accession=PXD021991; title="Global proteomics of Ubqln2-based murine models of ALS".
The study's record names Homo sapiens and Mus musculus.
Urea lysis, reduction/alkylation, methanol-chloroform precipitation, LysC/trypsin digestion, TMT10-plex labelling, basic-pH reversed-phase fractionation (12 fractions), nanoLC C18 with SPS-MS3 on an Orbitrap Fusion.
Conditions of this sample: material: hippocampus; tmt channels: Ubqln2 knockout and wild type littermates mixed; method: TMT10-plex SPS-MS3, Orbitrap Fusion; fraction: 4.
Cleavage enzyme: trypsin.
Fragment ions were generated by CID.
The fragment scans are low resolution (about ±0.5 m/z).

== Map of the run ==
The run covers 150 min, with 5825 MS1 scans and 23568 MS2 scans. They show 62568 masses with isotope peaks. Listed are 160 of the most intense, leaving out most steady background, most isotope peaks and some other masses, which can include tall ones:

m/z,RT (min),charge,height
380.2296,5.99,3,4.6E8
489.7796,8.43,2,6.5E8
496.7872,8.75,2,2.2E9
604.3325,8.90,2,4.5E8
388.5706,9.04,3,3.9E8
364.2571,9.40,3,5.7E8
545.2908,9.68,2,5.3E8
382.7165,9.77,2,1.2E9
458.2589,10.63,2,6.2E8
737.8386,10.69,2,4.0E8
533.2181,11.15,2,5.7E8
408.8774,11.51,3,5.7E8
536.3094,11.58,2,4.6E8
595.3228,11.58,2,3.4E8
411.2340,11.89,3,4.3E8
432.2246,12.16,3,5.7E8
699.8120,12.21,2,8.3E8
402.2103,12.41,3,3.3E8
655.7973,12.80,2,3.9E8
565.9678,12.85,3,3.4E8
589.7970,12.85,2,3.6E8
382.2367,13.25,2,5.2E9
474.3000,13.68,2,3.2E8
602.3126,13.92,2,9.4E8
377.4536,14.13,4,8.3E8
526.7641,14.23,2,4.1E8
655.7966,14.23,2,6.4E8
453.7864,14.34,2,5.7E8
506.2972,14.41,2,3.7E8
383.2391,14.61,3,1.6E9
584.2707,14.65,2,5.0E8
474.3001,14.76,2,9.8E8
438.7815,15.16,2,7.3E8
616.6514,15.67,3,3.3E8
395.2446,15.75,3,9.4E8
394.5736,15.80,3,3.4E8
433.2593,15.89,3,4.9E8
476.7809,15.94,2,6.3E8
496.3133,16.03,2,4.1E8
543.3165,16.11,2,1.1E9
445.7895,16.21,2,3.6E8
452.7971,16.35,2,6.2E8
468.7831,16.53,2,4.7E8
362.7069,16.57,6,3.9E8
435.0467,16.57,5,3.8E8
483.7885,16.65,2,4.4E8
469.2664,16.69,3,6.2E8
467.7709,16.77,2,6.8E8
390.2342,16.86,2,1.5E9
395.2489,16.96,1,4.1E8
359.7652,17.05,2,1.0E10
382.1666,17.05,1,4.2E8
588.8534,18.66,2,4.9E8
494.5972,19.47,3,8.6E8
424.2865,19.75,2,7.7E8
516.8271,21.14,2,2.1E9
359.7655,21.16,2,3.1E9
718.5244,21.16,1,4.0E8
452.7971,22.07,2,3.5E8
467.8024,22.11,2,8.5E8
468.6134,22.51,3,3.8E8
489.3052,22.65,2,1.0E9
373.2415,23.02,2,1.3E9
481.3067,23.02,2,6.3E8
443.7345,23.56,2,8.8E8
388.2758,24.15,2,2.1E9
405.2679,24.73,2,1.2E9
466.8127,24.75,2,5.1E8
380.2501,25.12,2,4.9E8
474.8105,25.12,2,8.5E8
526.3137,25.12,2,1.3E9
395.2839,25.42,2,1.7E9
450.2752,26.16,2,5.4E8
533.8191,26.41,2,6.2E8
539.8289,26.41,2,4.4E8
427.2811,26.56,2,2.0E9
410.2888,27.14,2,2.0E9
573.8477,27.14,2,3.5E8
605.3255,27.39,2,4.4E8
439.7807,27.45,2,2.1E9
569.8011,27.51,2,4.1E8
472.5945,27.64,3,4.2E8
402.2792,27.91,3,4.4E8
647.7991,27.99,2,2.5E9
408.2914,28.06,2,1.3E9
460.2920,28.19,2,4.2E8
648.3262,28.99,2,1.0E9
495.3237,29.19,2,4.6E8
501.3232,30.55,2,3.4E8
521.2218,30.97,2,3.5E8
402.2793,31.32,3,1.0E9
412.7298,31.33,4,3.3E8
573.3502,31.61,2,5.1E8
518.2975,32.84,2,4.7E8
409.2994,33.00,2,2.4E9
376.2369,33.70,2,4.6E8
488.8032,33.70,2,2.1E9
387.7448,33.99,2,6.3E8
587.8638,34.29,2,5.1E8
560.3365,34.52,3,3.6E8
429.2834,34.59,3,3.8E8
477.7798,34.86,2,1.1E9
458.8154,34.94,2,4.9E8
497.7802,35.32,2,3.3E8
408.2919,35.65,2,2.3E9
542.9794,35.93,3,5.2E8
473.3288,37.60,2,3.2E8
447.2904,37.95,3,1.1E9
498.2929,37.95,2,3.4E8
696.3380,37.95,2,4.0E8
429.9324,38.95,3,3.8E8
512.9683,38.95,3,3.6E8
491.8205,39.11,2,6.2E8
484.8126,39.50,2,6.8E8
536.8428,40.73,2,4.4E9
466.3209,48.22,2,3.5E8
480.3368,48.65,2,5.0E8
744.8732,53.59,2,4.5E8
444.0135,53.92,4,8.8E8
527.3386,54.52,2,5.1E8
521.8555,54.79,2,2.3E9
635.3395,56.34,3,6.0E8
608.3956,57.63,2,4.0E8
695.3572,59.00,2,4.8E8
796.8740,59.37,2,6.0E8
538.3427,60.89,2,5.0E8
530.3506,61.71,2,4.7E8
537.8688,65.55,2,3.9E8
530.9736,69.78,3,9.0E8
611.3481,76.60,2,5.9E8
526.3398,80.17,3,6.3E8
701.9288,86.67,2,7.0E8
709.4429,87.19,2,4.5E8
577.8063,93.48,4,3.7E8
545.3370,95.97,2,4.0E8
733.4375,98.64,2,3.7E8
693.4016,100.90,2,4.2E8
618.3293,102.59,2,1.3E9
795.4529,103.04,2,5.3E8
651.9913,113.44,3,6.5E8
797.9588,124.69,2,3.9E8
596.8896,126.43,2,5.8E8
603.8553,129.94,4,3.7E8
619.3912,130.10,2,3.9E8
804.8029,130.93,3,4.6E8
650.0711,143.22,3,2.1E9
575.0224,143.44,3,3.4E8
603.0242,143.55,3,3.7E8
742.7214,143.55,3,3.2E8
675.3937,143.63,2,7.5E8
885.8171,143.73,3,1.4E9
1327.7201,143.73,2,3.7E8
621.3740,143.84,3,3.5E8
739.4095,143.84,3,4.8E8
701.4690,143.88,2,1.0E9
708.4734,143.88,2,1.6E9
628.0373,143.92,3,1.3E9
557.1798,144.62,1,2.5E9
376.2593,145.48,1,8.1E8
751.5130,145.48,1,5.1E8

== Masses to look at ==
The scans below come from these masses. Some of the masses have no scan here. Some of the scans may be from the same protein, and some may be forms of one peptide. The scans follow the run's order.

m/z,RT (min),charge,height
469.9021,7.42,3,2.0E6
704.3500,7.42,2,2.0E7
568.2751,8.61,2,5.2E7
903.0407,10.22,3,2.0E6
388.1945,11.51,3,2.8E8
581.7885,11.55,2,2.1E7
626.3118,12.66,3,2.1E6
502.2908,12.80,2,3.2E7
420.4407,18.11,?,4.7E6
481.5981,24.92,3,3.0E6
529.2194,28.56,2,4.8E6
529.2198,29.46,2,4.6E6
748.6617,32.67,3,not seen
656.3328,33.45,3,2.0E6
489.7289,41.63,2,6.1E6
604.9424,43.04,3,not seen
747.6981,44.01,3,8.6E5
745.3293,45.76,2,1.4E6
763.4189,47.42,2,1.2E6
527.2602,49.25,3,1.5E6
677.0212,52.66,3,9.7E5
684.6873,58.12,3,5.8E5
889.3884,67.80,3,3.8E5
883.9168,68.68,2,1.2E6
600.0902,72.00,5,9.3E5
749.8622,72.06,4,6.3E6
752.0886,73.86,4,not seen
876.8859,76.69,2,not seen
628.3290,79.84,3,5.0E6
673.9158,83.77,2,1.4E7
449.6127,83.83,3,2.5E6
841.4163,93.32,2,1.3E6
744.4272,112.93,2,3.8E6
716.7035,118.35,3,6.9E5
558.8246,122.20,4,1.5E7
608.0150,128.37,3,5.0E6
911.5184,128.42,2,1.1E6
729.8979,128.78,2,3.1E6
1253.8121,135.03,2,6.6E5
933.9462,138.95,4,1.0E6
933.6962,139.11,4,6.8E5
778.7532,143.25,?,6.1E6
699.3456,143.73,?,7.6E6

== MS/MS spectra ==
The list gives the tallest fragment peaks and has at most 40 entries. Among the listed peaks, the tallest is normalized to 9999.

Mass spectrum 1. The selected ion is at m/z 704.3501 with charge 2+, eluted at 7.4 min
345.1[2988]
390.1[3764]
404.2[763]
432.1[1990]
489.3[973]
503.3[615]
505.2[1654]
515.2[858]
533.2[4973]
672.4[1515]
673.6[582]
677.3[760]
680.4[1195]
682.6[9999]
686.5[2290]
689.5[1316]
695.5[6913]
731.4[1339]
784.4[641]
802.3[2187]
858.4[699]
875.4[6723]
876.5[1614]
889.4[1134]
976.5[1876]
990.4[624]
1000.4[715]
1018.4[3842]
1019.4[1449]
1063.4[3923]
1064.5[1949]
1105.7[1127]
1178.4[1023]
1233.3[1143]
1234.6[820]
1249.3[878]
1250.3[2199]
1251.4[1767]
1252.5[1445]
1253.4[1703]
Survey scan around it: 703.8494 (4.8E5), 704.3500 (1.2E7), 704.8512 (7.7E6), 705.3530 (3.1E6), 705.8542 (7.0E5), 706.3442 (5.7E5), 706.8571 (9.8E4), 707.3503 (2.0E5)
What each peak is:
390.1 → y3
677.3 → y6
875.4 → y8
976.5 → y9
1063.4 → y10
345.1 → b1
432.1 → b2
533.2 → b3
731.4 → b5
802.3 → b6
889.4 → b7
1018.4 → b8
858.4 → y8-NH3
515.2 → b3-H2O
784.4 → b6-H2O
1000.4 → b8-H2O
404.2 → a2
505.2 → a3
990.4 → a8
695.5 → parent-H2O^2+
876.5 → y8 M+1
1019.4 → b8 M+1
1064.5 → y10 M+1
Best hit: (tmt)-DSTPTASESQR [high, 99%]
Source protein: Protein bassoon (Bsn, O88737)

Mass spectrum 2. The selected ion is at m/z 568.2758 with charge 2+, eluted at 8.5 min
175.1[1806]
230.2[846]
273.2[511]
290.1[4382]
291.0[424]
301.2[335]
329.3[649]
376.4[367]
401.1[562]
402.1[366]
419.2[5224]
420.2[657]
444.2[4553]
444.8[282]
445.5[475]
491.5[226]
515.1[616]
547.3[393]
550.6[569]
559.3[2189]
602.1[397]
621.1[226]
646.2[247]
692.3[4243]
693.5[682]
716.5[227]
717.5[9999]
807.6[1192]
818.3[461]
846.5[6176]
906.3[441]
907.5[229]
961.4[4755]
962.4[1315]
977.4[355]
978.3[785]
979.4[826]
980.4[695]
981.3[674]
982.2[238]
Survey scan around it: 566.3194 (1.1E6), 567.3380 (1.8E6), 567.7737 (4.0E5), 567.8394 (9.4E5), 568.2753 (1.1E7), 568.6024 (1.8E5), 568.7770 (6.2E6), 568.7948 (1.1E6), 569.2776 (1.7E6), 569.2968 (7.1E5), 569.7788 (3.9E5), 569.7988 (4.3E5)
What each peak is:
175.1 → y1
290.1 → y2
419.2 → y3
692.3 → y6
807.6 → y7
329.3 → b1
444.2 → b2
515.1 → b3
602.1 → b4
717.5 → b5
846.5 → b6
961.4 → b7
273.2 → y2-NH3
401.1 → y3-H2O
301.2 → a1
818.3 → a6
559.3 → parent-H2O^2+
420.2 → y3 M+1
962.4 → b7 M+1
Best hit: (tmt)-VDASDEDR [high, 99%]
Source protein: Synaptojanin-1 (Synj1, Q8CHC4)

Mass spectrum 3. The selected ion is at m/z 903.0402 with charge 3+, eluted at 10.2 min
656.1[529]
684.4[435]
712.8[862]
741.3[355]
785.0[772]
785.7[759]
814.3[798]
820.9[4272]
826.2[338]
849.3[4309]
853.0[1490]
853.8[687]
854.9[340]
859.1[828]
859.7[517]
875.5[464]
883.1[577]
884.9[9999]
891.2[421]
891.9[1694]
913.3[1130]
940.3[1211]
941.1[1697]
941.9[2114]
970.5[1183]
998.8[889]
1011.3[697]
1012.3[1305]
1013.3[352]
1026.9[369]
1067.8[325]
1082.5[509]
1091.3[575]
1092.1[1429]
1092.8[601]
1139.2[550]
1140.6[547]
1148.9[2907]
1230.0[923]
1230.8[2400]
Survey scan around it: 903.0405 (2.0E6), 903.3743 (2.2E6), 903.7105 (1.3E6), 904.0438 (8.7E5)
What each peak is:
826.2 → y8
883.1 → y9
940.3 → y10
1011.3 → y11
712.8 → b14^2+
741.3 → b15^2+
785.0 → b16^2+
849.3 → b18^2+
913.3 → b20^2+
941.9 → b21^2+
998.8 → b23^2+
1026.9 → b24^2+
1091.3 → b25^2+
1148.9 → b26^2+
1230.0 → b27^2+
Best hit: (tmt)-TENAGDQHGGGGGGGSGAAGGGGGENYDD [high, 99%]
Source protein: Heterogeneous nuclear ribonucleoprotein L (Hnrnpl, Q8R081)

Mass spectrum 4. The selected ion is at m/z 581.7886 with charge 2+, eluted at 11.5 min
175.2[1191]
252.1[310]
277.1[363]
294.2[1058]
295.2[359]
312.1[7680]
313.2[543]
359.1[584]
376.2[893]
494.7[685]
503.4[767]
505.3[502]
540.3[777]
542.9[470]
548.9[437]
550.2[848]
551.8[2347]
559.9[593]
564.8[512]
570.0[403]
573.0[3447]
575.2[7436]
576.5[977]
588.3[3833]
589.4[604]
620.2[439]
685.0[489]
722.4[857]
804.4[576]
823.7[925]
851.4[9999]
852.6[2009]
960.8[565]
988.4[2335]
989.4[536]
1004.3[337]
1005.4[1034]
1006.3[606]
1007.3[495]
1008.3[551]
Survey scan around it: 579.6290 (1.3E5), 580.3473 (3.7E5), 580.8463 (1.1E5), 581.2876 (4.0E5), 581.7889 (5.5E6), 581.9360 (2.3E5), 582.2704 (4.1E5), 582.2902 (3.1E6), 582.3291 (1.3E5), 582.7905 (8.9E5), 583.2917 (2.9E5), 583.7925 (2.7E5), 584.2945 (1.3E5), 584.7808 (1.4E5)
What each peak is:
175.2 → y1
312.1 → y2
588.3 → y4
804.4 → y6
359.1 → b1
575.2 → b3
722.4 → b4
851.4 → b5
988.4 → b6
494.7 → b6^2+
294.2 → y2-H2O
573.0 → parent-H2O^2+
589.4 → y4 M+1
852.6 → b5 M+1
989.4 → b6 M+1
Best hit: (tmt)-ETDFEHR [fairly high, 95%]
Source protein: ATP-dependent 6-phosphofructokinase, liver type (Pfkl, P12382)

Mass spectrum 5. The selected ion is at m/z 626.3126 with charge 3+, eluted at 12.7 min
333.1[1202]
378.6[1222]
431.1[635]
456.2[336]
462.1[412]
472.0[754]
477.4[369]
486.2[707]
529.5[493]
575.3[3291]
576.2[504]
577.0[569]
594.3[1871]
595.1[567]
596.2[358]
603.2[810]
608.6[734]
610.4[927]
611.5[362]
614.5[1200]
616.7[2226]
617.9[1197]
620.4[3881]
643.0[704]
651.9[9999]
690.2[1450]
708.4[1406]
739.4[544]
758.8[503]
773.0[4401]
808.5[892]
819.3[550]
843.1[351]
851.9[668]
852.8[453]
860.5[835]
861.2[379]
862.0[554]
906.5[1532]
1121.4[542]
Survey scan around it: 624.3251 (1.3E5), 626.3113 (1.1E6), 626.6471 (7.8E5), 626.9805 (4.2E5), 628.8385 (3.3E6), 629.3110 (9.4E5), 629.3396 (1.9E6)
What each peak is:
333.1 → y3
462.1 → y4
575.3 → y5
690.2 → y6
819.3 → y7
906.5 → y8
1121.4 → y10
378.6 → b5^2+
486.2 → b7^2+
594.3 → b9^2+
651.9 → b10^2+
708.4 → b11^2+
773.0 → b12^2+
808.5 → b13^2+
851.9 → b14^2+
616.7 → y11-H2O^2+
456.2 → b2-NH3
610.4 → b4-NH3
739.4 → b5-NH3
477.4 → b7-H2O^2+
620.4 → parent-H2O^3+
576.2 → y5 M+1
611.5 → b4-NH3 M+1
Best hit: (tmt)-RSPGESQSEDIEASR [high, 99%]
Source protein: Ubiquitin-protein ligase E3A (Ube3a, O08759)

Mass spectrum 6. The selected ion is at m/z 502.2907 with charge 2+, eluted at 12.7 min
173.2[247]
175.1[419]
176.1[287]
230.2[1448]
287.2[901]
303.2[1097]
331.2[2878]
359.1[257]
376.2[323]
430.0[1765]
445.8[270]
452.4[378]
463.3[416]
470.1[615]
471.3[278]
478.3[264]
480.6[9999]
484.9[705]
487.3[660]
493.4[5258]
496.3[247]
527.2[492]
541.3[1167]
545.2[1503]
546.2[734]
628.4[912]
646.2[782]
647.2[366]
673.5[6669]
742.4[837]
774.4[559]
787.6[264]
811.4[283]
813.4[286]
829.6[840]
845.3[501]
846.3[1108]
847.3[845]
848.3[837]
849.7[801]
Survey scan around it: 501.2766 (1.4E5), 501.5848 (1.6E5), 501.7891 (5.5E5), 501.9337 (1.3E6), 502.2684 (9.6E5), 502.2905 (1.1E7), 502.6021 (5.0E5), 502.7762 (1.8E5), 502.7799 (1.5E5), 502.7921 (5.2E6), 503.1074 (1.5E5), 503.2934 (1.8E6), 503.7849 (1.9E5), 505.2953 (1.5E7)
What each peak is:
175.1 → y1
376.2 → y3
463.3 → y4
673.5 → y6
331.2 → b1
541.3 → b3
628.4 → b4
742.4 → b5
829.6 → b6
359.1 → y3-NH3
303.2 → a1
493.4 → parent-H2O^2+
Best hit: (tmt)-TPLSNSR [high, 98%]
Source protein: A-type voltage-gated potassium channel KCND2 (Kcnd2, Q9Z0V2) (or a close relative)

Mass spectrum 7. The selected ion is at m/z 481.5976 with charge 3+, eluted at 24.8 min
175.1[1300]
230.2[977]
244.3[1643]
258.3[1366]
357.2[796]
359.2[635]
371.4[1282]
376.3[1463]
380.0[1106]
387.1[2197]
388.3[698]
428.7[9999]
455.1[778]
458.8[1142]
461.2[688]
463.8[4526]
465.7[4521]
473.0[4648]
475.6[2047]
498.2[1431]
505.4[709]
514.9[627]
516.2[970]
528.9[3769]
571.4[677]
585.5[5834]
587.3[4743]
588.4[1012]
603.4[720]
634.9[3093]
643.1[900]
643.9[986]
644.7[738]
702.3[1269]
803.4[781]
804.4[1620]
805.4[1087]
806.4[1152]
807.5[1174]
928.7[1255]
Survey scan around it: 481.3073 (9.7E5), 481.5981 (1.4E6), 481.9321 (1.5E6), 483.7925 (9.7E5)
What each peak is:
175.1 → y1
516.2 → y4
587.3 → y5
702.3 → y6
258.3 → b2^2+
371.4 → b4^2+
428.7 → b5^2+
528.9 → b7^2+
585.5 → b8^2+
634.9 → b9^2+
455.1 → b6-H2O^2+
498.2 → b2-NH3 or y4-H2O
475.6 → parent-H2O^3+
588.4 → y5 M+1
Best hit: (tmt)-REPEDAELVR [high, 98%]
Source protein: A-kinase anchor protein 7 isoform alpha (Akap7, O55074)

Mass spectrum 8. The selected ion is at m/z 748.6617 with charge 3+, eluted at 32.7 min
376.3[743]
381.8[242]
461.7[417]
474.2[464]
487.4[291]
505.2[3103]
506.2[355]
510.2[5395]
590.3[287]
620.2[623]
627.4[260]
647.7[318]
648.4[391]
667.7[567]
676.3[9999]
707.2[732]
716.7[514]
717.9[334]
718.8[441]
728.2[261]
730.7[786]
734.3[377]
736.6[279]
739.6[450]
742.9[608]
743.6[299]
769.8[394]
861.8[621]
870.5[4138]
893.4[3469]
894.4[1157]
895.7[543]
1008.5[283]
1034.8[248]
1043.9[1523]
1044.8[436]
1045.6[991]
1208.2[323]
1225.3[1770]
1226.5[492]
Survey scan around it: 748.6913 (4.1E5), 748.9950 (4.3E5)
What each peak is:
376.3 → y1
505.2 → y2
620.2 → y3
707.2 → y4
893.4 → y5
1008.5 → y6
1225.3 → y8
510.2 → b6^2+
590.3 → b7^2+
676.3 → b9^2+
870.5 → y12^2+ or b12^2+
506.2 → y2 M+1
894.4 → y5 M+1
1226.5 → y8 M+1
Best hit: (tmt)-C(cam)DRENDC(cam)GDWSDEK(tmt) [high, 99%]
Source protein: Sortilin-related receptor (Sorl1, O88307)

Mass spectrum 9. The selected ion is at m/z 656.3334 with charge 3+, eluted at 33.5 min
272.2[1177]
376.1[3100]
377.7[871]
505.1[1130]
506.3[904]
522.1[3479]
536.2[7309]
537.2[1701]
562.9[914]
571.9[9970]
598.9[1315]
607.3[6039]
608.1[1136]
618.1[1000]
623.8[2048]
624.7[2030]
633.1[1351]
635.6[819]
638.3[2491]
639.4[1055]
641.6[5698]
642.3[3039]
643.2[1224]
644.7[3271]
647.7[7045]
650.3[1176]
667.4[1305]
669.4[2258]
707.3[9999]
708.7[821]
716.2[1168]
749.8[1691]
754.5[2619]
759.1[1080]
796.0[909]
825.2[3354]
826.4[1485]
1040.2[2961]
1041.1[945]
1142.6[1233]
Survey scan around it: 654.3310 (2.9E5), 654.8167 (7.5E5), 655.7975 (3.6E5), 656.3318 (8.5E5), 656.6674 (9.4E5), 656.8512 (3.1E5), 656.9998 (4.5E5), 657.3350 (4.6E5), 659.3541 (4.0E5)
What each peak is:
376.1 → y1
536.2 → y2
667.4 → y3
754.5 → y4
377.7 → y4^2+
825.2 → y5
522.1 → b7^2+
1142.6 → b8
571.9 → b8^2+
607.3 → b9^2+
716.2 → b11^2+
669.4 → b4-H2O
562.9 → b8-H2O^2+
707.3 → b11-H2O^2+
537.2 → y2 M+1
826.4 → y5 M+1
Best hit: (tmt)-NSQQNNQVASMC(cam)K(tmt) [fairly high, 90%]
Source protein: Glomulin (Glmn, Q8BZM1)

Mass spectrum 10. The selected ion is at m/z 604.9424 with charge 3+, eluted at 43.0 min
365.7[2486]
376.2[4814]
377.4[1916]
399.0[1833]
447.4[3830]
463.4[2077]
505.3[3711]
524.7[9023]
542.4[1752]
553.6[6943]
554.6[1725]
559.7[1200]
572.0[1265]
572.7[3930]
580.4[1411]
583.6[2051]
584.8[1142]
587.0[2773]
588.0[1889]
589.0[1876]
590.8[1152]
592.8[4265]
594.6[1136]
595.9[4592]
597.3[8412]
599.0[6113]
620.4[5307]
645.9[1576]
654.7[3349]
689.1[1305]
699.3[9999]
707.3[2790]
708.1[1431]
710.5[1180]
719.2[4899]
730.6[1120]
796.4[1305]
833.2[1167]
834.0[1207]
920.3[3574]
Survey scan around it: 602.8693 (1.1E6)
Compared with scan 8, this peptide measures about 431.16 Da lighter. Recurring here: that scan's y1, y2, y3 and y4.
What each peak is:
376.2 → y1
505.3 → y2
620.4 → y3
707.3 → y4
447.4 → y5^2+
920.3 → b6
553.6 → b7^2+
597.3 → b8^2+
654.7 → b9^2+
719.2 → b10^2+
599.0 → parent-H2O^3+
708.1 → y4 M+1
Best hit: (tmt)-ENDC(cam)GDWSDEK(tmt) [high, 99%]
Source protein: Sortilin-related receptor (Sorl1, O88307)

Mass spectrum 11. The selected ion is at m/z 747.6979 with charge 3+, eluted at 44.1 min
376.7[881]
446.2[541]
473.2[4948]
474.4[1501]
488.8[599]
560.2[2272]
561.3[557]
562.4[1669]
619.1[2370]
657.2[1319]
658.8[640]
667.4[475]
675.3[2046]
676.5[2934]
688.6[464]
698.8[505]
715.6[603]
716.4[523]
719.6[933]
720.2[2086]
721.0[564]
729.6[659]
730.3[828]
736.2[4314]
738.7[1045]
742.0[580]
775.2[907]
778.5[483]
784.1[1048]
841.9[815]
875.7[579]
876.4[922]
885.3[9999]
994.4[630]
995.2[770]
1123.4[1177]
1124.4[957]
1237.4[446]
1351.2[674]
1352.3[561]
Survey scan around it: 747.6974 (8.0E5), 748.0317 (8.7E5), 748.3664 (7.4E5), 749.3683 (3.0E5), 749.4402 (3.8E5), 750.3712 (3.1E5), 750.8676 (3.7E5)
What each peak is:
473.2 → y2
560.2 → y3
675.3 → y4
446.2 → y6^2+
688.6 → y10^2+
994.4 → b8
1123.4 → b9
562.4 → b9^2+
619.1 → b10^2+
676.5 → b11^2+
720.2 → b12^2+
784.1 → b13^2+
885.3 → b15^2+
657.2 → y4-H2O
488.8 → b8-H2O^2+
667.4 → b11-H2O^2+
775.2 → b13-H2O^2+ or b13-NH3^2+
876.4 → b15-NH3^2+ or b15-H2O^2+
474.4 → y2 M+1
561.3 → y3 M+1
1124.4 → b9 M+1
Best hit: (tmt)-SASSDTSEELN(deam)SQDSPK(tmt) [medium, 70%]
Source protein: Na(+)/H(+) exchange regulatory cofactor NHE-RF1 (Nherf1, P70441), if the peptide is right

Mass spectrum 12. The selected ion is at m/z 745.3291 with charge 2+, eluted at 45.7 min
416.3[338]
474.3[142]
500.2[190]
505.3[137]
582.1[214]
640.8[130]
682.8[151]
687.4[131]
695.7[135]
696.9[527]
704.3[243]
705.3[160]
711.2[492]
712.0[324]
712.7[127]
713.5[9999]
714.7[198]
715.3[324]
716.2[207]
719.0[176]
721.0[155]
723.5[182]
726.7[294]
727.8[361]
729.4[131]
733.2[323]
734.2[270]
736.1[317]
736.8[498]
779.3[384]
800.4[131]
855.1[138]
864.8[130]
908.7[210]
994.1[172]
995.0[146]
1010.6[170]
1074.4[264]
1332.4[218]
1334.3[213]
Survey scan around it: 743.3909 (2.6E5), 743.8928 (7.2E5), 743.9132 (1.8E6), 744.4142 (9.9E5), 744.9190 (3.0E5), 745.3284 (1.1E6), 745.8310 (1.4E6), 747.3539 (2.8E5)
What each peak is:
582.1 → y4
711.2 → y5
1074.4 → y8
416.3 → b2
779.3 → b5
Best hit: (tmt)-ADM(ox)TDEEFMR [fairly high, 90%]
Source protein: Protein bassoon (Bsn, O88737)

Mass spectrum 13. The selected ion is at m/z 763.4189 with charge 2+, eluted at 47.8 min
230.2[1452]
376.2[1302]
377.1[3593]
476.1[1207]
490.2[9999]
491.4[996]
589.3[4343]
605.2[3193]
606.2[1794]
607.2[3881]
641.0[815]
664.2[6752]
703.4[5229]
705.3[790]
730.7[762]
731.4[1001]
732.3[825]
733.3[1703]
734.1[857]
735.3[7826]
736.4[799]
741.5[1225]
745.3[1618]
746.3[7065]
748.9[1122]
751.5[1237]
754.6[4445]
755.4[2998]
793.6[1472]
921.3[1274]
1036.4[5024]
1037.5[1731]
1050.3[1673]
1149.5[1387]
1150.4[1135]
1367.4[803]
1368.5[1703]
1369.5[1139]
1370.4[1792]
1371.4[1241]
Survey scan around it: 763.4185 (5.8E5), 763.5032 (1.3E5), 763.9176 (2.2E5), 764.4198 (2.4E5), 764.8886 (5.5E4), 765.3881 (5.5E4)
What each peak is:
376.2 → y1
490.2 → y2
1050.3 → y7
1149.5 → y8
377.1 → b1
476.1 → b2
733.3 → b4
1036.4 → b7
705.3 → a4
605.2 → y3 or b3
921.3 → y6 or b6
754.6 → parent-H2O^2+
491.4 → y2 M+1
1037.5 → b7 M+1
Best hit: (tmt)-FVEQSTDNK(tmt) [high, 99%]
Source protein: Coiled-coil domain containing 149 (Ccdc149, F6V035)

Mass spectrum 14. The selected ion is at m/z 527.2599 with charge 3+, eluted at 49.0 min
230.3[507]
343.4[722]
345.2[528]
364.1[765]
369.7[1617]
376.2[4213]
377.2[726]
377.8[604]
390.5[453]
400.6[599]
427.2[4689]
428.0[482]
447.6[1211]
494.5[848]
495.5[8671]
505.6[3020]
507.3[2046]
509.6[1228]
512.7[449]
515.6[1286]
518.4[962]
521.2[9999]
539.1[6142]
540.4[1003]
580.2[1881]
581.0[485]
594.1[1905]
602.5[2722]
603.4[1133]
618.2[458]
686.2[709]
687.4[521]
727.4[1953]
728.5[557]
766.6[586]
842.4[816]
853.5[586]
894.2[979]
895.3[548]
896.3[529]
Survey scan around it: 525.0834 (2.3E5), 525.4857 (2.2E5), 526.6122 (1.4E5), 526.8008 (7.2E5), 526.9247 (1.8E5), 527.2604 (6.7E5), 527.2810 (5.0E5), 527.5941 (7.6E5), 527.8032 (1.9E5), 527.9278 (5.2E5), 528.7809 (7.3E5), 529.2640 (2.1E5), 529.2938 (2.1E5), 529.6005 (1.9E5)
What each peak is:
376.2 → y1
539.1 → y2
686.2 → y3
400.6 → y4^2+
390.5 → b4^2+
894.2 → b5
447.6 → b5^2+
602.5 → b7^2+
377.2 → y1 M+1
895.3 → b5 M+1
Best hit: (tmt)-NM(ox)C(cam)ENFYK(tmt) [high, 99%]
Source protein: Synaptojanin-1 (Synj1, Q8CHC4)

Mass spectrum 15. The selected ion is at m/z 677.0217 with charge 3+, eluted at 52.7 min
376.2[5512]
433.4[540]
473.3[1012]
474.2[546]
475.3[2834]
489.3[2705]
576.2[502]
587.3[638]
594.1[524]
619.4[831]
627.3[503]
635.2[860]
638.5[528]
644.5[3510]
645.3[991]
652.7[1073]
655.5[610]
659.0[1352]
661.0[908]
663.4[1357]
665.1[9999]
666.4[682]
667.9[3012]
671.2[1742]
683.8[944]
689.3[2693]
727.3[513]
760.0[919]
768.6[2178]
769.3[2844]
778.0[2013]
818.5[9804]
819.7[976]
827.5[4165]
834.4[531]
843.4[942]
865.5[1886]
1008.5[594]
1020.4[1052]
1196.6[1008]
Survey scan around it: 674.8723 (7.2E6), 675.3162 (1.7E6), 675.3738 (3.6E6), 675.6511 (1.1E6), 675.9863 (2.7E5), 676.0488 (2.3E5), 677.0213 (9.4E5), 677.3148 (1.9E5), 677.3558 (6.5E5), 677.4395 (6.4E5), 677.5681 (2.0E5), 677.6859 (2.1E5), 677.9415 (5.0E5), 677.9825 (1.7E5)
What each peak is:
376.2 → y1
475.3 → y2
663.4 → y4
594.1 → y9^2+
689.3 → b4
843.4 → b6
619.4 → b10^2+
683.8 → b11^2+
727.3 → b12^2+
778.0 → b13^2+
827.5 → b14^2+
1020.4 → b8-NH3
818.5 → b14-H2O^2+
Best hit: (tmt)-SENEPGPPEAESTVK(tmt) [fairly high, 90%]
Source protein: Pseudouridylate synthase 7 homolog (Pus7, Q91VU7)

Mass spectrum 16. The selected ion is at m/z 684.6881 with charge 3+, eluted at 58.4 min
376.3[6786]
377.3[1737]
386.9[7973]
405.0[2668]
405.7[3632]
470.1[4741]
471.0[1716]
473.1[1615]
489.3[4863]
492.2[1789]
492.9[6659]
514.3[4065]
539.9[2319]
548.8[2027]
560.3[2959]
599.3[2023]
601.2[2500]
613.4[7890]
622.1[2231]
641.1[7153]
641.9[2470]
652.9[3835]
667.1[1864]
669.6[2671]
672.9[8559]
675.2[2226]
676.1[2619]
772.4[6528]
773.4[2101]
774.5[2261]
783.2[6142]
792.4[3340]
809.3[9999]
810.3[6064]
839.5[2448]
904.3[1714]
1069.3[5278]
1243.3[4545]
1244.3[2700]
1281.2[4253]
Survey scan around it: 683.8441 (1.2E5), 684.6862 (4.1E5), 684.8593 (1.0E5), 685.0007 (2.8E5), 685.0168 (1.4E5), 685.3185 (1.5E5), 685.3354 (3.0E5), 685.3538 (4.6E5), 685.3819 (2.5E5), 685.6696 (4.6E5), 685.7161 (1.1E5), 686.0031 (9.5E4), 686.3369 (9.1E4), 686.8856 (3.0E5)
What each peak is:
470.1 → y4
599.3 → y5
809.3 → y7
405.0 → y7^2+
1243.3 → b9
622.1 → b9^2+
548.8 → b8-H2O^2+
613.4 → b9-H2O^2+
471.0 → y4 M+1
810.3 → y7 M+1
1244.3 → b9 M+1
Best hit: (tmt)-QPEVQESSEPIEPTPR [low, 60%]
Source protein: Actin filament-associated protein 1-like 2 (Afap1l2, Q5DTU0), if the peptide is right

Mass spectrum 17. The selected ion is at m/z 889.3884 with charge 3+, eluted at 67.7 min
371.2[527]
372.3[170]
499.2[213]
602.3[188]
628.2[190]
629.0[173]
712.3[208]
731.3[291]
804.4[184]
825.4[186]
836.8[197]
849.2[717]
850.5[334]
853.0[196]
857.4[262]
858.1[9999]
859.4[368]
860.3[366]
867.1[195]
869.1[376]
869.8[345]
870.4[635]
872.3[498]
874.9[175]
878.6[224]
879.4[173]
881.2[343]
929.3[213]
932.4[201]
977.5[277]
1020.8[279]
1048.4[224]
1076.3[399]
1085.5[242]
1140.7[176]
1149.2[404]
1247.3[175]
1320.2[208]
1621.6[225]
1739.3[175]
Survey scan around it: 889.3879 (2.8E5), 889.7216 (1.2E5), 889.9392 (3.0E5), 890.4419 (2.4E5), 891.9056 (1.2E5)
What each peak is:
371.2 → y3
499.2 → y4
929.3 → y7
849.2 → b6
977.5 → b7
372.3 → y3 M+1
Best hit: (tmt)-SADC(cam)SVQTDDEDNADWEQPVR [fairly high, 90%]
Source protein: Protein bassoon (Bsn, O88737)

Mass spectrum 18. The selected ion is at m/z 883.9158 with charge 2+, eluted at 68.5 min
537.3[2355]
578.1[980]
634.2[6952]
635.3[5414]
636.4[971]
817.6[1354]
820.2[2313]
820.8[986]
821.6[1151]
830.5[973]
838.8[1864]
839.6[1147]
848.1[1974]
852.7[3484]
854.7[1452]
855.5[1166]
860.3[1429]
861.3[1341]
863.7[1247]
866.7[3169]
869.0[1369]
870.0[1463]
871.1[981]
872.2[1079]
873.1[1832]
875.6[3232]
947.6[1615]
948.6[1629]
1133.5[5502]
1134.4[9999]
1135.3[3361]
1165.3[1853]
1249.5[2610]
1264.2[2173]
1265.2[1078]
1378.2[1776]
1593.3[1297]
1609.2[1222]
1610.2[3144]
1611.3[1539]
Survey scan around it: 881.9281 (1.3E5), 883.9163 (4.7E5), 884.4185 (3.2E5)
What each peak is:
947.6 → y8
1133.5 → y10
634.2 → b3
820.2 → b5
Best hit: (tmt)-C(cam)EDGEAC(cam)IVLSER [low, 60%]
Source protein: Sortilin-related receptor (Sorl1, O88307), if the peptide is right

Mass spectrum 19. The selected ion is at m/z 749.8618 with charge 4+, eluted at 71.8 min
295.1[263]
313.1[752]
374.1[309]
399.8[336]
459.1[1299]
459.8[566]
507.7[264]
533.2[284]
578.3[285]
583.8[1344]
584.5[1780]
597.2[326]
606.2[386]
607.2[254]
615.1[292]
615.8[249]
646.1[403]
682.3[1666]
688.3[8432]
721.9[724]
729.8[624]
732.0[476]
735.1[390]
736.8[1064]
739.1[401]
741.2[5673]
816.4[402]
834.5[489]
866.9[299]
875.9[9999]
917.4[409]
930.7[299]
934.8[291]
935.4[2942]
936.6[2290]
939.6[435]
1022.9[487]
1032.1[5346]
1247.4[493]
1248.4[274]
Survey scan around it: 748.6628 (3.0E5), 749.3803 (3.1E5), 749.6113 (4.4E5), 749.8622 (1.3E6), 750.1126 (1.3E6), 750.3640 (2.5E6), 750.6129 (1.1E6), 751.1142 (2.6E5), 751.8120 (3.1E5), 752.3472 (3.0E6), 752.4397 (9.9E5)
What each peak is:
583.8 → y12^3+
688.3 → y15^3+
533.2 → b3
646.1 → b4
935.4 → b7
1247.4 → b10
729.8 → b12^2+
917.4 → b7-H2O
682.3 → y15-NH3^3+ or y15-H2O^3+
1248.4 → b10 M+1
Best hit: (tmt)-TSDLTSTPSQPNFNTC(cam)TQC(cam)HNK(tmt) [fairly high, 90%]
Source protein: Protein bassoon (Bsn, O88737)

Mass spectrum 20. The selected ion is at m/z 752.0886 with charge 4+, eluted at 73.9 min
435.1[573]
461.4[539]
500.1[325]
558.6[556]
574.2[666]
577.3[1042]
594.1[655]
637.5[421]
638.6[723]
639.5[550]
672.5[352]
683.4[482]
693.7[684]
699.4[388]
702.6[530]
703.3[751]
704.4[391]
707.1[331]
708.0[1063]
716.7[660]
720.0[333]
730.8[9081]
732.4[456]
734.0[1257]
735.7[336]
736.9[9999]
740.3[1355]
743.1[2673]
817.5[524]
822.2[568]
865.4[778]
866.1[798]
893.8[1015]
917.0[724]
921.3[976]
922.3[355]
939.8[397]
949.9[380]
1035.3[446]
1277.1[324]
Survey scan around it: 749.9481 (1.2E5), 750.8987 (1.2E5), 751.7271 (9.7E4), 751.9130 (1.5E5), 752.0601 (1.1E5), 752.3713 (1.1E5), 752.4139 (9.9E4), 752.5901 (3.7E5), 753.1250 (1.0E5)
What each peak is:
921.3 → y9
461.4 → y9^2+
893.8 → b13^2+
949.9 → b14^2+
577.3 → b12^3+ or y16^3+
922.3 → y9 M+1
Best hit: (tmt)-HSYHDYDEPPEEGLWPHDEGGPGR [fairly high, 90%]
Source protein: Protein bassoon (Bsn, O88737)

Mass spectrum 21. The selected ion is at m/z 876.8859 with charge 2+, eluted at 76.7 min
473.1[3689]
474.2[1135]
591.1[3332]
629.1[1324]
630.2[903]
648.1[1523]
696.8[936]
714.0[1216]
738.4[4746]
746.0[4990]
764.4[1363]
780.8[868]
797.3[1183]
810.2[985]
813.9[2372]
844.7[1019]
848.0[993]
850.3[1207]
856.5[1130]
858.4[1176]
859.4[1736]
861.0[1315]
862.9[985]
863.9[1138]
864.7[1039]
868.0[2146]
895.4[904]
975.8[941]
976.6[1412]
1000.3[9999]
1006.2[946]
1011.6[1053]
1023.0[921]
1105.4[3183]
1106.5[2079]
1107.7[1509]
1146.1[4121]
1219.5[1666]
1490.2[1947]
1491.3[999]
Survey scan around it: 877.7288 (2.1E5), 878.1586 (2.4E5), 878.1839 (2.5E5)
What each peak is:
648.1 → y6
629.1 → b4
1006.2 → b7
1105.4 → b8
1219.5 → b9
858.4 → b6-NH3
473.1 → a3
868.0 → parent-H2O^2+
1106.5 → b8 M+1
Best hit: (tmt)-EAAQMDMVNDGVED [medium, 80%]
Source protein: Glutathione S-transferase P 1 (Gstp1, P19157), if the peptide is right

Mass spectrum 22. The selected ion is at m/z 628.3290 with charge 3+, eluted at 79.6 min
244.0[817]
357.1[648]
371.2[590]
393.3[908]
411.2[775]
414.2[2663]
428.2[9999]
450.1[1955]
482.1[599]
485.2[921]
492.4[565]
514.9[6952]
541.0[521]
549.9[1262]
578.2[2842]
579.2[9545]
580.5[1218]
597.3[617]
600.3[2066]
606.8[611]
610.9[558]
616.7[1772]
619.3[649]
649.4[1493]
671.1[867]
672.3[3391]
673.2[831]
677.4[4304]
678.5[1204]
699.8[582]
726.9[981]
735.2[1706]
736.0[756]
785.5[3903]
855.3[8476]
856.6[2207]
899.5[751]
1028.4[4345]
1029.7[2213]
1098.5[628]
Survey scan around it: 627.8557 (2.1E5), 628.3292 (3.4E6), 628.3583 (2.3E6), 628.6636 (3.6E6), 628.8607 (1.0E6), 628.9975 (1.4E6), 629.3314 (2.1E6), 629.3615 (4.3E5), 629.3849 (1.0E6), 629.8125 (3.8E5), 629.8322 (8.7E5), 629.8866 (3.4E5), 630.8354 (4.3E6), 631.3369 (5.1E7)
What each peak is:
414.2 → y4
485.2 → y5
600.3 → y6
671.1 → y7
855.3 → y9
428.2 → y9^2+
1098.5 → y11
549.9 → y11^2+
672.3 → b4
785.5 → b5
393.3 → b5^2+
899.5 → b6
450.1 → b6^2+
1028.4 → b7
514.9 → b7^2+
699.8 → b11^2+
735.2 → b12^2+
597.3 → y12-H2O^2+
673.2 → b4 M+1
Best hit: (tmt)-DDVILNEPSADAPAAR [high, 99%]
Source protein: Integral membrane protein 2B (Itm2b, O89051)

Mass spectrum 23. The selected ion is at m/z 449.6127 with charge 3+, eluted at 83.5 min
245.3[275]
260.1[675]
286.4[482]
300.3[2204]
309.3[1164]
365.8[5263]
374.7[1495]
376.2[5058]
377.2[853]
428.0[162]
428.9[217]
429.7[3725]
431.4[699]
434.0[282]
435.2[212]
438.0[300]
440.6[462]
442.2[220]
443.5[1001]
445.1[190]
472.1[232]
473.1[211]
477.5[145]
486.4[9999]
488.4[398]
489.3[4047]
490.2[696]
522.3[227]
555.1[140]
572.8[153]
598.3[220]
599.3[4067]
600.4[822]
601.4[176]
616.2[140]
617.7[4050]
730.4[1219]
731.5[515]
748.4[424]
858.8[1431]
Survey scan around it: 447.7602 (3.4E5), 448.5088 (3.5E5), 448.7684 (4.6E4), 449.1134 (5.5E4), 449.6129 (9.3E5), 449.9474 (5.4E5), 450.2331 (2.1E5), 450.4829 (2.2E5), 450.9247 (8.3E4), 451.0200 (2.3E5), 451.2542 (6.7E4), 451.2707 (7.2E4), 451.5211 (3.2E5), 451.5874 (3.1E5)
What each peak is:
376.2 → y1
489.3 → y2
245.3 → y2^2+
617.7 → y3
309.3 → y3^2+
748.4 → y4
374.7 → y4^2+
431.4 → y5^2+
599.3 → b3
730.4 → b4
365.8 → b4^2+
429.7 → b5^2+
300.3 → b3^2+ or y3-H2O^2+
486.4 → b6^2+ or b2
443.5 → parent-H2O^3+
377.2 → y1 M+1
490.2 → y2 M+1
600.4 → b3 M+1
731.5 → b4 M+1
Best hit: (tmt)-QQIMQLK(tmt) [high, 99%]
Source protein: Glypican-1 (Gpc1, Q9QZF2)

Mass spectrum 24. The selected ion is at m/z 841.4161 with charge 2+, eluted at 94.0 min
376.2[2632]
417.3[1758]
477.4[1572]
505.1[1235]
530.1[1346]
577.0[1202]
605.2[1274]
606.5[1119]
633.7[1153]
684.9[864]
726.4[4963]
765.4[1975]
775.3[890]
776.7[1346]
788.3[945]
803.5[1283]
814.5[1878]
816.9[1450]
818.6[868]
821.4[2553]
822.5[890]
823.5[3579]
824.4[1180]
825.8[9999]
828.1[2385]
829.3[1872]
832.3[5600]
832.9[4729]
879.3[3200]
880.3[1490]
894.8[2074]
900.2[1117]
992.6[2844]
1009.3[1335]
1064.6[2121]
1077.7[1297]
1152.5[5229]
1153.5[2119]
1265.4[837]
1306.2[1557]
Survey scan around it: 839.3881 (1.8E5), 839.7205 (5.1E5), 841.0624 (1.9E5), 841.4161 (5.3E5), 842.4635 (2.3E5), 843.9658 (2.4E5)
What each peak is:
376.2 → y1
477.4 → y2
605.2 → y3
765.4 → y4
879.3 → y5
992.6 → y6
1152.5 → y7
577.0 → y7^2+
1265.4 → y8
726.4 → y9^2+
417.3 → b3
530.1 → b4
803.5 → b6
900.2 → b7-NH3
832.3 → parent-H2O^2+
880.3 → y5 M+1
1153.5 → y7 M+1
Best hit: TEWLC(cam)LNC(cam)QTK(tmt) [high, 99%]
Source protein: Protein bassoon (Bsn, O88737)

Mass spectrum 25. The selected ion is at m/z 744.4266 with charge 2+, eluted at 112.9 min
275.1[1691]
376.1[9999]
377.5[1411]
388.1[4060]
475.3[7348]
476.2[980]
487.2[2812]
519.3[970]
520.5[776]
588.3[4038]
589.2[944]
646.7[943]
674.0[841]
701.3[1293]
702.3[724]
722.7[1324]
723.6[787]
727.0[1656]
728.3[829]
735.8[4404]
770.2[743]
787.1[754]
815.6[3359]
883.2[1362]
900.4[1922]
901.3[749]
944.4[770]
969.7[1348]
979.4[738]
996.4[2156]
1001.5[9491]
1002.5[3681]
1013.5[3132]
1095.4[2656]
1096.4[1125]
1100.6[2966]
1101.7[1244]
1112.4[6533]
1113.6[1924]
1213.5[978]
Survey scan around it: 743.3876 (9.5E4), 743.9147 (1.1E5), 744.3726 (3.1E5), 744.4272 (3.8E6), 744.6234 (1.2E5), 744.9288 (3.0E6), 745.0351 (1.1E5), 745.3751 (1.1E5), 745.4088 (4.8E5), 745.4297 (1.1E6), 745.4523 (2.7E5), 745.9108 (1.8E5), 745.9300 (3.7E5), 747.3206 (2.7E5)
What each peak is:
376.1 → y1
475.3 → y2
588.3 → y3
701.3 → y4
815.6 → y5
944.4 → y6
1001.5 → y7
1100.6 → y8
1213.5 → y9
275.1 → b2
388.1 → b3
487.2 → b4
787.1 → b7
900.4 → b8
1013.5 → b9
1112.4 → b10
770.2 → b7-NH3
883.2 → b8-NH3
996.4 → b9-NH3
1095.4 → b10-NH3
735.8 → parent-H2O^2+
476.2 → y2 M+1
589.2 → y3 M+1
702.3 → y4 M+1
901.3 → b8 M+1
1002.5 → y7 M+1
1096.4 → b10-NH3 M+1
1101.7 → y8 M+1
1113.6 → b10 M+1
Best hit: NC(cam)LVGENLLVK(tmt) [high, 99%]
Source protein: BDNF/NT-3 growth factors receptor (Ntrk2, P15209)

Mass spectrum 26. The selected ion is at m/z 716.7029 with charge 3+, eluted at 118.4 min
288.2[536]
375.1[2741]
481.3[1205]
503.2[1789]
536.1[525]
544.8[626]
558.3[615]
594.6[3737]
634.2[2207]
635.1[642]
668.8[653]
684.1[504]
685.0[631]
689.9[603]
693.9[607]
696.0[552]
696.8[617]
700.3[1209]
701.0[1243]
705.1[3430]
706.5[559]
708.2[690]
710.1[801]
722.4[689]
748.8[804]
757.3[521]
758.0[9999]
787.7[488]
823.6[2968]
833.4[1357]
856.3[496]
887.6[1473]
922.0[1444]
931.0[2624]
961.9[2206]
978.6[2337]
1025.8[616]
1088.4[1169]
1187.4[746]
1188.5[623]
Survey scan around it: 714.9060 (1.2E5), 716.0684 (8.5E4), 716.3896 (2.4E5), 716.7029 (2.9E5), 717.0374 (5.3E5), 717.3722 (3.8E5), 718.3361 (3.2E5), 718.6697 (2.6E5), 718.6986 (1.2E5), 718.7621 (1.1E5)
What each peak is:
288.2 → y2
375.1 → y3
503.2 → y4
634.2 → y5
705.1 → y6
833.4 → y7
481.3 → y8^2+
558.3 → b3
1088.4 → b8
544.8 → b8^2+
1187.4 → b9
722.4 → b11^2+
758.0 → b12^2+
823.6 → b13^2+
887.6 → b14^2+
931.0 → b15^2+
748.8 → b12-H2O^2+
922.0 → b15-H2O^2+
978.6 → b16-H2O^2+
594.6 → b9^2+ or y10^2+
635.1 → y5 M+1
Best hit: (tmt)-NITGTDEQVQQAMQSLR [high, 99%]
Source protein: Pseudouridylate synthase 7 homolog (Pus7, Q91VU7)

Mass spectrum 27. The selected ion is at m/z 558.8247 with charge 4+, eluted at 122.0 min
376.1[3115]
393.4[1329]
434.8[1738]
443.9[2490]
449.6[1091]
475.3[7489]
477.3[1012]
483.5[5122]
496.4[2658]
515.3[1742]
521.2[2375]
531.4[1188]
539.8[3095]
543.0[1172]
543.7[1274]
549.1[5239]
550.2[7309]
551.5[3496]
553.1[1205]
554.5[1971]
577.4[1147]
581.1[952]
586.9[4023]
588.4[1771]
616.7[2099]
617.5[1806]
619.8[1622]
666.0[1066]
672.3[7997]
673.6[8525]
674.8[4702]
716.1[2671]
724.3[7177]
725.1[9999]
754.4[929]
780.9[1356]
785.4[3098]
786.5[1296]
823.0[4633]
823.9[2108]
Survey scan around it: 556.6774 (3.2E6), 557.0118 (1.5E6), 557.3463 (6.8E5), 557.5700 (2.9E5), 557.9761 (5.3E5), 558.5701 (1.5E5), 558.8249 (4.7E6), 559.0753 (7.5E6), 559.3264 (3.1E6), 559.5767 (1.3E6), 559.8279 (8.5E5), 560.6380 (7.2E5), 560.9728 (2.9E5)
What each peak is:
376.1 → y1
475.3 → y2
588.4 → y3
496.4 → y6^2+
616.7 → y8^2+
724.3 → y10^2+
483.5 → y10^3+
780.9 → y11^2+
672.3 → b4
785.4 → b5
754.4 → b11^2+
823.0 → b12^2+
586.9 → b13^3+
554.5 → parent-H2O^4+
786.5 → b5 M+1
Best hit: (tmt)-EAELLTNLQHEHIVK(tmt) [high, 99%]
Source protein: BDNF/NT-3 growth factors receptor (Ntrk2, P15209) (or a close relative)

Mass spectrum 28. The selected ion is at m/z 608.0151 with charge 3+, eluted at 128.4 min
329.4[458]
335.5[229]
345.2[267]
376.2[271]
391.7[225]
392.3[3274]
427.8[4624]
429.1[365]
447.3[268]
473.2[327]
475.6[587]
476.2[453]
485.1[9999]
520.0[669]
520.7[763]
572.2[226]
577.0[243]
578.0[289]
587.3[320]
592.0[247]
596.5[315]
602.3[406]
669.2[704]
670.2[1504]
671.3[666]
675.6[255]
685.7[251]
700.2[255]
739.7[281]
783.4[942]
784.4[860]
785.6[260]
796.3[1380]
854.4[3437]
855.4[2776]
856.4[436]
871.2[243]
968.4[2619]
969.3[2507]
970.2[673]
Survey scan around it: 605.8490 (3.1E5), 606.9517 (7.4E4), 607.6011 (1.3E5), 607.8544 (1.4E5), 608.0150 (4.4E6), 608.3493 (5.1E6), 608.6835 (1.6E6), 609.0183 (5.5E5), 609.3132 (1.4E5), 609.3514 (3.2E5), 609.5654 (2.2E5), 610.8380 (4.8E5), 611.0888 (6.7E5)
What each peak is:
345.2 → y3
473.2 → y4
572.2 → y5
968.4 → y9
485.1 → y9^2+
670.2 → b4
783.4 → b5
854.4 → b6
796.3 → b13^2+
392.3 → y7^2+ or b5^2+
427.8 → b6^2+ or y8-NH3^2+
671.3 → b4 M+1
Best hit: (tmt)-TLPEIAPSDPVQIGR [high, 99%]
Source protein: Autophagy-related protein 2 homolog B (Atg2b, Q80XK6)

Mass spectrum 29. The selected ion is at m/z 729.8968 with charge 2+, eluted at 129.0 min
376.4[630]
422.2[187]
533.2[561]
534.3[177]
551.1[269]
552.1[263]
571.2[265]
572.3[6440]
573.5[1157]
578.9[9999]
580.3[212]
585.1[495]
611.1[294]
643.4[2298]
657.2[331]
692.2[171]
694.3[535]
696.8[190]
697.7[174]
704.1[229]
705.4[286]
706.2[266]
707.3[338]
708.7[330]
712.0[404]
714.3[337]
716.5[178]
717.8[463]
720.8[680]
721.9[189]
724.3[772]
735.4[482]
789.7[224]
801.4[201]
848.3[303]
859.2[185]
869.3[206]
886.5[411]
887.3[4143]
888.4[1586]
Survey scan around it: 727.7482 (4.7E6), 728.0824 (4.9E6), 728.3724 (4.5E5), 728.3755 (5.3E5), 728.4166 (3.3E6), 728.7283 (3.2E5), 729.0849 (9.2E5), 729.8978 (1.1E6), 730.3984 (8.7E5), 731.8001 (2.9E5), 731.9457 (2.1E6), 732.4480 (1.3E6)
What each peak is:
572.3 → y3
735.4 → y4
578.9 → y8^2+
643.4 → y9^2+
611.1 → b5
724.3 → b6
887.3 → b7
707.3 → b6-NH3
869.3 → b7-H2O
720.8 → parent-H2O^2+
888.4 → b7 M+1
Best hit: (ac)-MEPPNLYPVK(tmt) [high, 99%]
Source protein: Desumoylating isopeptidase 1 (Desi1, Q9CQT7)

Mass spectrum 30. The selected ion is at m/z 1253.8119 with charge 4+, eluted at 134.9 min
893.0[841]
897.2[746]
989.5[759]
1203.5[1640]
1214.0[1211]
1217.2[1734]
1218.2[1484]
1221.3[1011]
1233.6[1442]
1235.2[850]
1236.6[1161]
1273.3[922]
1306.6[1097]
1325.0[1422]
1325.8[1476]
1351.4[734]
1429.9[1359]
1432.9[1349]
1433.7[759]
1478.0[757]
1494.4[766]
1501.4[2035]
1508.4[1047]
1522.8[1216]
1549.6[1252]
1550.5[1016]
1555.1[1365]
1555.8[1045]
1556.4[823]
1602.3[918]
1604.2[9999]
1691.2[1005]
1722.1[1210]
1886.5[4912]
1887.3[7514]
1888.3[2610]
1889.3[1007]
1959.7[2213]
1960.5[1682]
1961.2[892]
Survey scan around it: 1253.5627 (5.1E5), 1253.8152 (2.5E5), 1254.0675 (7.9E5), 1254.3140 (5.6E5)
What each peak is: -
Best hit: no peptide assigned

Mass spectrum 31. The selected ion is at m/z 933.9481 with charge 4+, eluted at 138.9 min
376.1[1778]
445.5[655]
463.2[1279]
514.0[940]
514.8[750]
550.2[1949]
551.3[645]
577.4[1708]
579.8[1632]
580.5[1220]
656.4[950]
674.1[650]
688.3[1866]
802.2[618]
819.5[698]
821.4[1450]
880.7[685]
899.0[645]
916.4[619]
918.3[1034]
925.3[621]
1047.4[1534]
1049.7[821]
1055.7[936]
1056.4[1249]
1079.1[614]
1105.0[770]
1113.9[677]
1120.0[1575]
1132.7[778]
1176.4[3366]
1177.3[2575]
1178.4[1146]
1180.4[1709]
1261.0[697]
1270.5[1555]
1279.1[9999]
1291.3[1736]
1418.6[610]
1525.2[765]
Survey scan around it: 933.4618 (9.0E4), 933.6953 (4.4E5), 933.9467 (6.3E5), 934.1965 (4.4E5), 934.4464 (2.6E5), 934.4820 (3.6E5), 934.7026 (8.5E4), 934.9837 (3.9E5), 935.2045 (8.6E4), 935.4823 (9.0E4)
What each peak is:
376.1 → y1
463.2 → y2
550.2 → y3
1180.4 → y9
1056.4 → y17^2+
1279.1 → y21^2+
802.2 → b5
1176.4 → b9
1047.4 → y17-H2O^2+
551.3 → y3 M+1
1177.3 → b9 M+1
Best hit: (tmt)-DQTVESSSLPMESQEEEATEN(deam)STLESLSSK(tmt) selected as M+1 [very low, 35%] / (tmt)-DQTVESSSLPMESQ(deam)EEEATENSTLESLSSK(tmt) selected as M+1 [very low, 10%] / (tmt)-DQ(deam)TVESSSLPMESQEEEATENSTLESLSSK(tmt) selected as M+1 [very low, 10%] / (tmt)-DQTVESSSLPMESQEEEATENSTLESLSSK(tmt) selected as M+2 [very low, 5%]
Source protein: Metabotropic glycine receptor (Gpr158, Q8C419), if the peptide is right

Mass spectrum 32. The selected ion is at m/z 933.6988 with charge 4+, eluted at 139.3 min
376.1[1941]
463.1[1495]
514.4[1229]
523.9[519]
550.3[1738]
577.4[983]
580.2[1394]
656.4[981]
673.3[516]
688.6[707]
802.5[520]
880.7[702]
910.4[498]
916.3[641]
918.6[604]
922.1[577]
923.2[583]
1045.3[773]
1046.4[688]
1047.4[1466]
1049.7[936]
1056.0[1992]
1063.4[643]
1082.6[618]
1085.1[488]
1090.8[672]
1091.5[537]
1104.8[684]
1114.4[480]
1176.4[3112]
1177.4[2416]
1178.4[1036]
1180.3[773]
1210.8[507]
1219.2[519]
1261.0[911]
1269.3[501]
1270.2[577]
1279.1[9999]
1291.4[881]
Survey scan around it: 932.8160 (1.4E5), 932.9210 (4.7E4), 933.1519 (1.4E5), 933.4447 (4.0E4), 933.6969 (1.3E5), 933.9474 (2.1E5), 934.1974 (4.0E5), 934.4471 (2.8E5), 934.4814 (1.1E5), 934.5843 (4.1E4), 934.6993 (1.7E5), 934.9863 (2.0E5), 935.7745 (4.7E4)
What each peak is:
376.1 → y1
463.1 → y2
550.3 → y3
1056.0 → y17^2+
673.3 → b4
1063.4 → b8
1176.4 → b9
1219.2 → b20^2+
1045.3 → b8-H2O
1047.4 → y17-NH3^2+ or y17-H2O^2+
1177.4 → b9 M+1
Best hit: (tmt)-DQTVESSSLPMESQEEEATENSTLESLSSK(tmt) selected as M+1 [fairly high, 85%]
Source protein: Metabotropic glycine receptor (Gpr158, Q8C419)

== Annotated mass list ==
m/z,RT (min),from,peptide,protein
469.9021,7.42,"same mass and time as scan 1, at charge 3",(tmt)-DSTPTASESQR,Bsn
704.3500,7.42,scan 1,(tmt)-DSTPTASESQR,Bsn
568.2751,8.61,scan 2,(tmt)-VDASDEDR,Synj1
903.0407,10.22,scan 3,(tmt)-TENAGDQHGGGGGGGSGAAGGGGGENYDD,Hnrnpl
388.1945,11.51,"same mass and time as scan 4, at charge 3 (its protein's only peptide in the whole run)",(tmt)-ETDFEHR,Pfkl (rests on one peptide)
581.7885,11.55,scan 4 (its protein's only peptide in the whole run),(tmt)-ETDFEHR,Pfkl (rests on one peptide)
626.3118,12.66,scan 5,(tmt)-RSPGESQSEDIEASR,Ube3a
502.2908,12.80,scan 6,(tmt)-TPLSNSR,Kcnd2 (or a close relative)
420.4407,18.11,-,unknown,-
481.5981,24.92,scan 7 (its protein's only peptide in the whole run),(tmt)-REPEDAELVR,Akap7 (rests on one peptide)
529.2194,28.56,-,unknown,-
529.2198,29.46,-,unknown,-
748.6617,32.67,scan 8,(tmt)-C(cam)DRENDC(cam)GDWSDEK(tmt),Sorl1
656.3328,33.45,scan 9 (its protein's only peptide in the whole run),(tmt)-NSQQNNQVASMC(cam)K(tmt),Glmn (rests on one peptide)
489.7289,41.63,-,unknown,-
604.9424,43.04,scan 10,(tmt)-ENDC(cam)GDWSDEK(tmt),Sorl1
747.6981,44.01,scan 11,(tmt)-SASSDTSEELN(deam)SQDSPK(tmt) (uncertain),"Nherf1, if the peptide is right"
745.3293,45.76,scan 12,(tmt)-ADM(ox)TDEEFMR,Bsn
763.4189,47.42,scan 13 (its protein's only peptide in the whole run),(tmt)-FVEQSTDNK(tmt),Ccdc149 (rests on one peptide)
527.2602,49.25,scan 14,(tmt)-NM(ox)C(cam)ENFYK(tmt),Synj1
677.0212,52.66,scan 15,(tmt)-SENEPGPPEAESTVK(tmt),Pus7
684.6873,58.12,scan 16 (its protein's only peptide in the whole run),(tmt)-QPEVQESSEPIEPTPR (uncertain),"Afap1l2, if the peptide is right (rests on one peptide)"
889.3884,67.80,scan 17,(tmt)-SADC(cam)SVQTDDEDNADWEQPVR,Bsn
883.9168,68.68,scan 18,(tmt)-C(cam)EDGEAC(cam)IVLSER (uncertain),"Sorl1, if the peptide is right"
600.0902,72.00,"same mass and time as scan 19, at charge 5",(tmt)-TSDLTSTPSQPNFNTC(cam)TQC(cam)HNK(tmt),Bsn
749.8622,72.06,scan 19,(tmt)-TSDLTSTPSQPNFNTC(cam)TQC(cam)HNK(tmt),Bsn
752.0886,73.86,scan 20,(tmt)-HSYHDYDEPPEEGLWPHDEGGPGR,Bsn
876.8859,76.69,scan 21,(tmt)-EAAQMDMVNDGVED (uncertain),"Gstp1, if the peptide is right"
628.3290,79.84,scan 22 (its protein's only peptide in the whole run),(tmt)-DDVILNEPSADAPAAR,Itm2b (rests on one peptide)
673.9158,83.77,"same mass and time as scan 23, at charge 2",(tmt)-QQIMQLK(tmt),Gpc1
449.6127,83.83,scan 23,(tmt)-QQIMQLK(tmt),Gpc1
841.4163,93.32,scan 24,TEWLC(cam)LNC(cam)QTK(tmt),Bsn
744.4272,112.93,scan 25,NC(cam)LVGENLLVK(tmt),Ntrk2
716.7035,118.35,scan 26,(tmt)-NITGTDEQVQQAMQSLR,Pus7
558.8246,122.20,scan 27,(tmt)-EAELLTNLQHEHIVK(tmt),Ntrk2 (or a close relative)
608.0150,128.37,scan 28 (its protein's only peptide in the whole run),(tmt)-TLPEIAPSDPVQIGR,Atg2b (rests on one peptide)
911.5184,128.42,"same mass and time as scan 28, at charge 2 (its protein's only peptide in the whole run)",(tmt)-TLPEIAPSDPVQIGR,Atg2b (rests on one peptide)
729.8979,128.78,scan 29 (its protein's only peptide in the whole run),(ac)-MEPPNLYPVK(tmt),Desi1 (rests on one peptide)
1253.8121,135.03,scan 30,unknown,-
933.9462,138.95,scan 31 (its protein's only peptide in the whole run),(tmt)-DQTVESSSLPMESQEEEATEN(deam)STLESLSSK(tmt) selected as M+1 (only a guess),"Gpr158, if the peptide is right (rests on one peptide)"
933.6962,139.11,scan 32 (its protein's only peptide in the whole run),(tmt)-DQTVESSSLPMESQEEEATENSTLESLSSK(tmt) selected as M+1,Gpr158 (rests on one peptide)
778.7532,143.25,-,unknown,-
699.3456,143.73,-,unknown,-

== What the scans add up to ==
- Scans 1, 12, 17, 19, 20 and 24: 6 peptides of Protein bassoon (Bsn, O88737). These scans cover residues 172-193, 507-517, 849-858, 2615-2635, 3252-3262 and 3623-3646 of its 3942 residues.
- Scans 2 and 14: 2 peptides of Synaptojanin-1 (Synj1, Q8CHC4). These scans cover residues 108-115 and 519-526 of its 1574 residues.
- Scans 8 and 10: 2 peptides of Sortilin-related receptor (Sorl1, O88307). These scans cover residues 1388-1401 of its 2215 residues. Scan 18 may belong here too.
- Scans 15 and 26: 2 peptides of Pseudouridylate synthase 7 homolog (Pus7, Q91VU7). These scans cover residues 52-66 and 350-366 of its 660 residues.
- Scans 25 and 27: 2 peptides of BDNF/NT-3 growth factors receptor (Ntrk2, P15209). These scans cover residues 587-601 and 680-690 of its 821 residues. 1 of the peptides could also come from a close relative.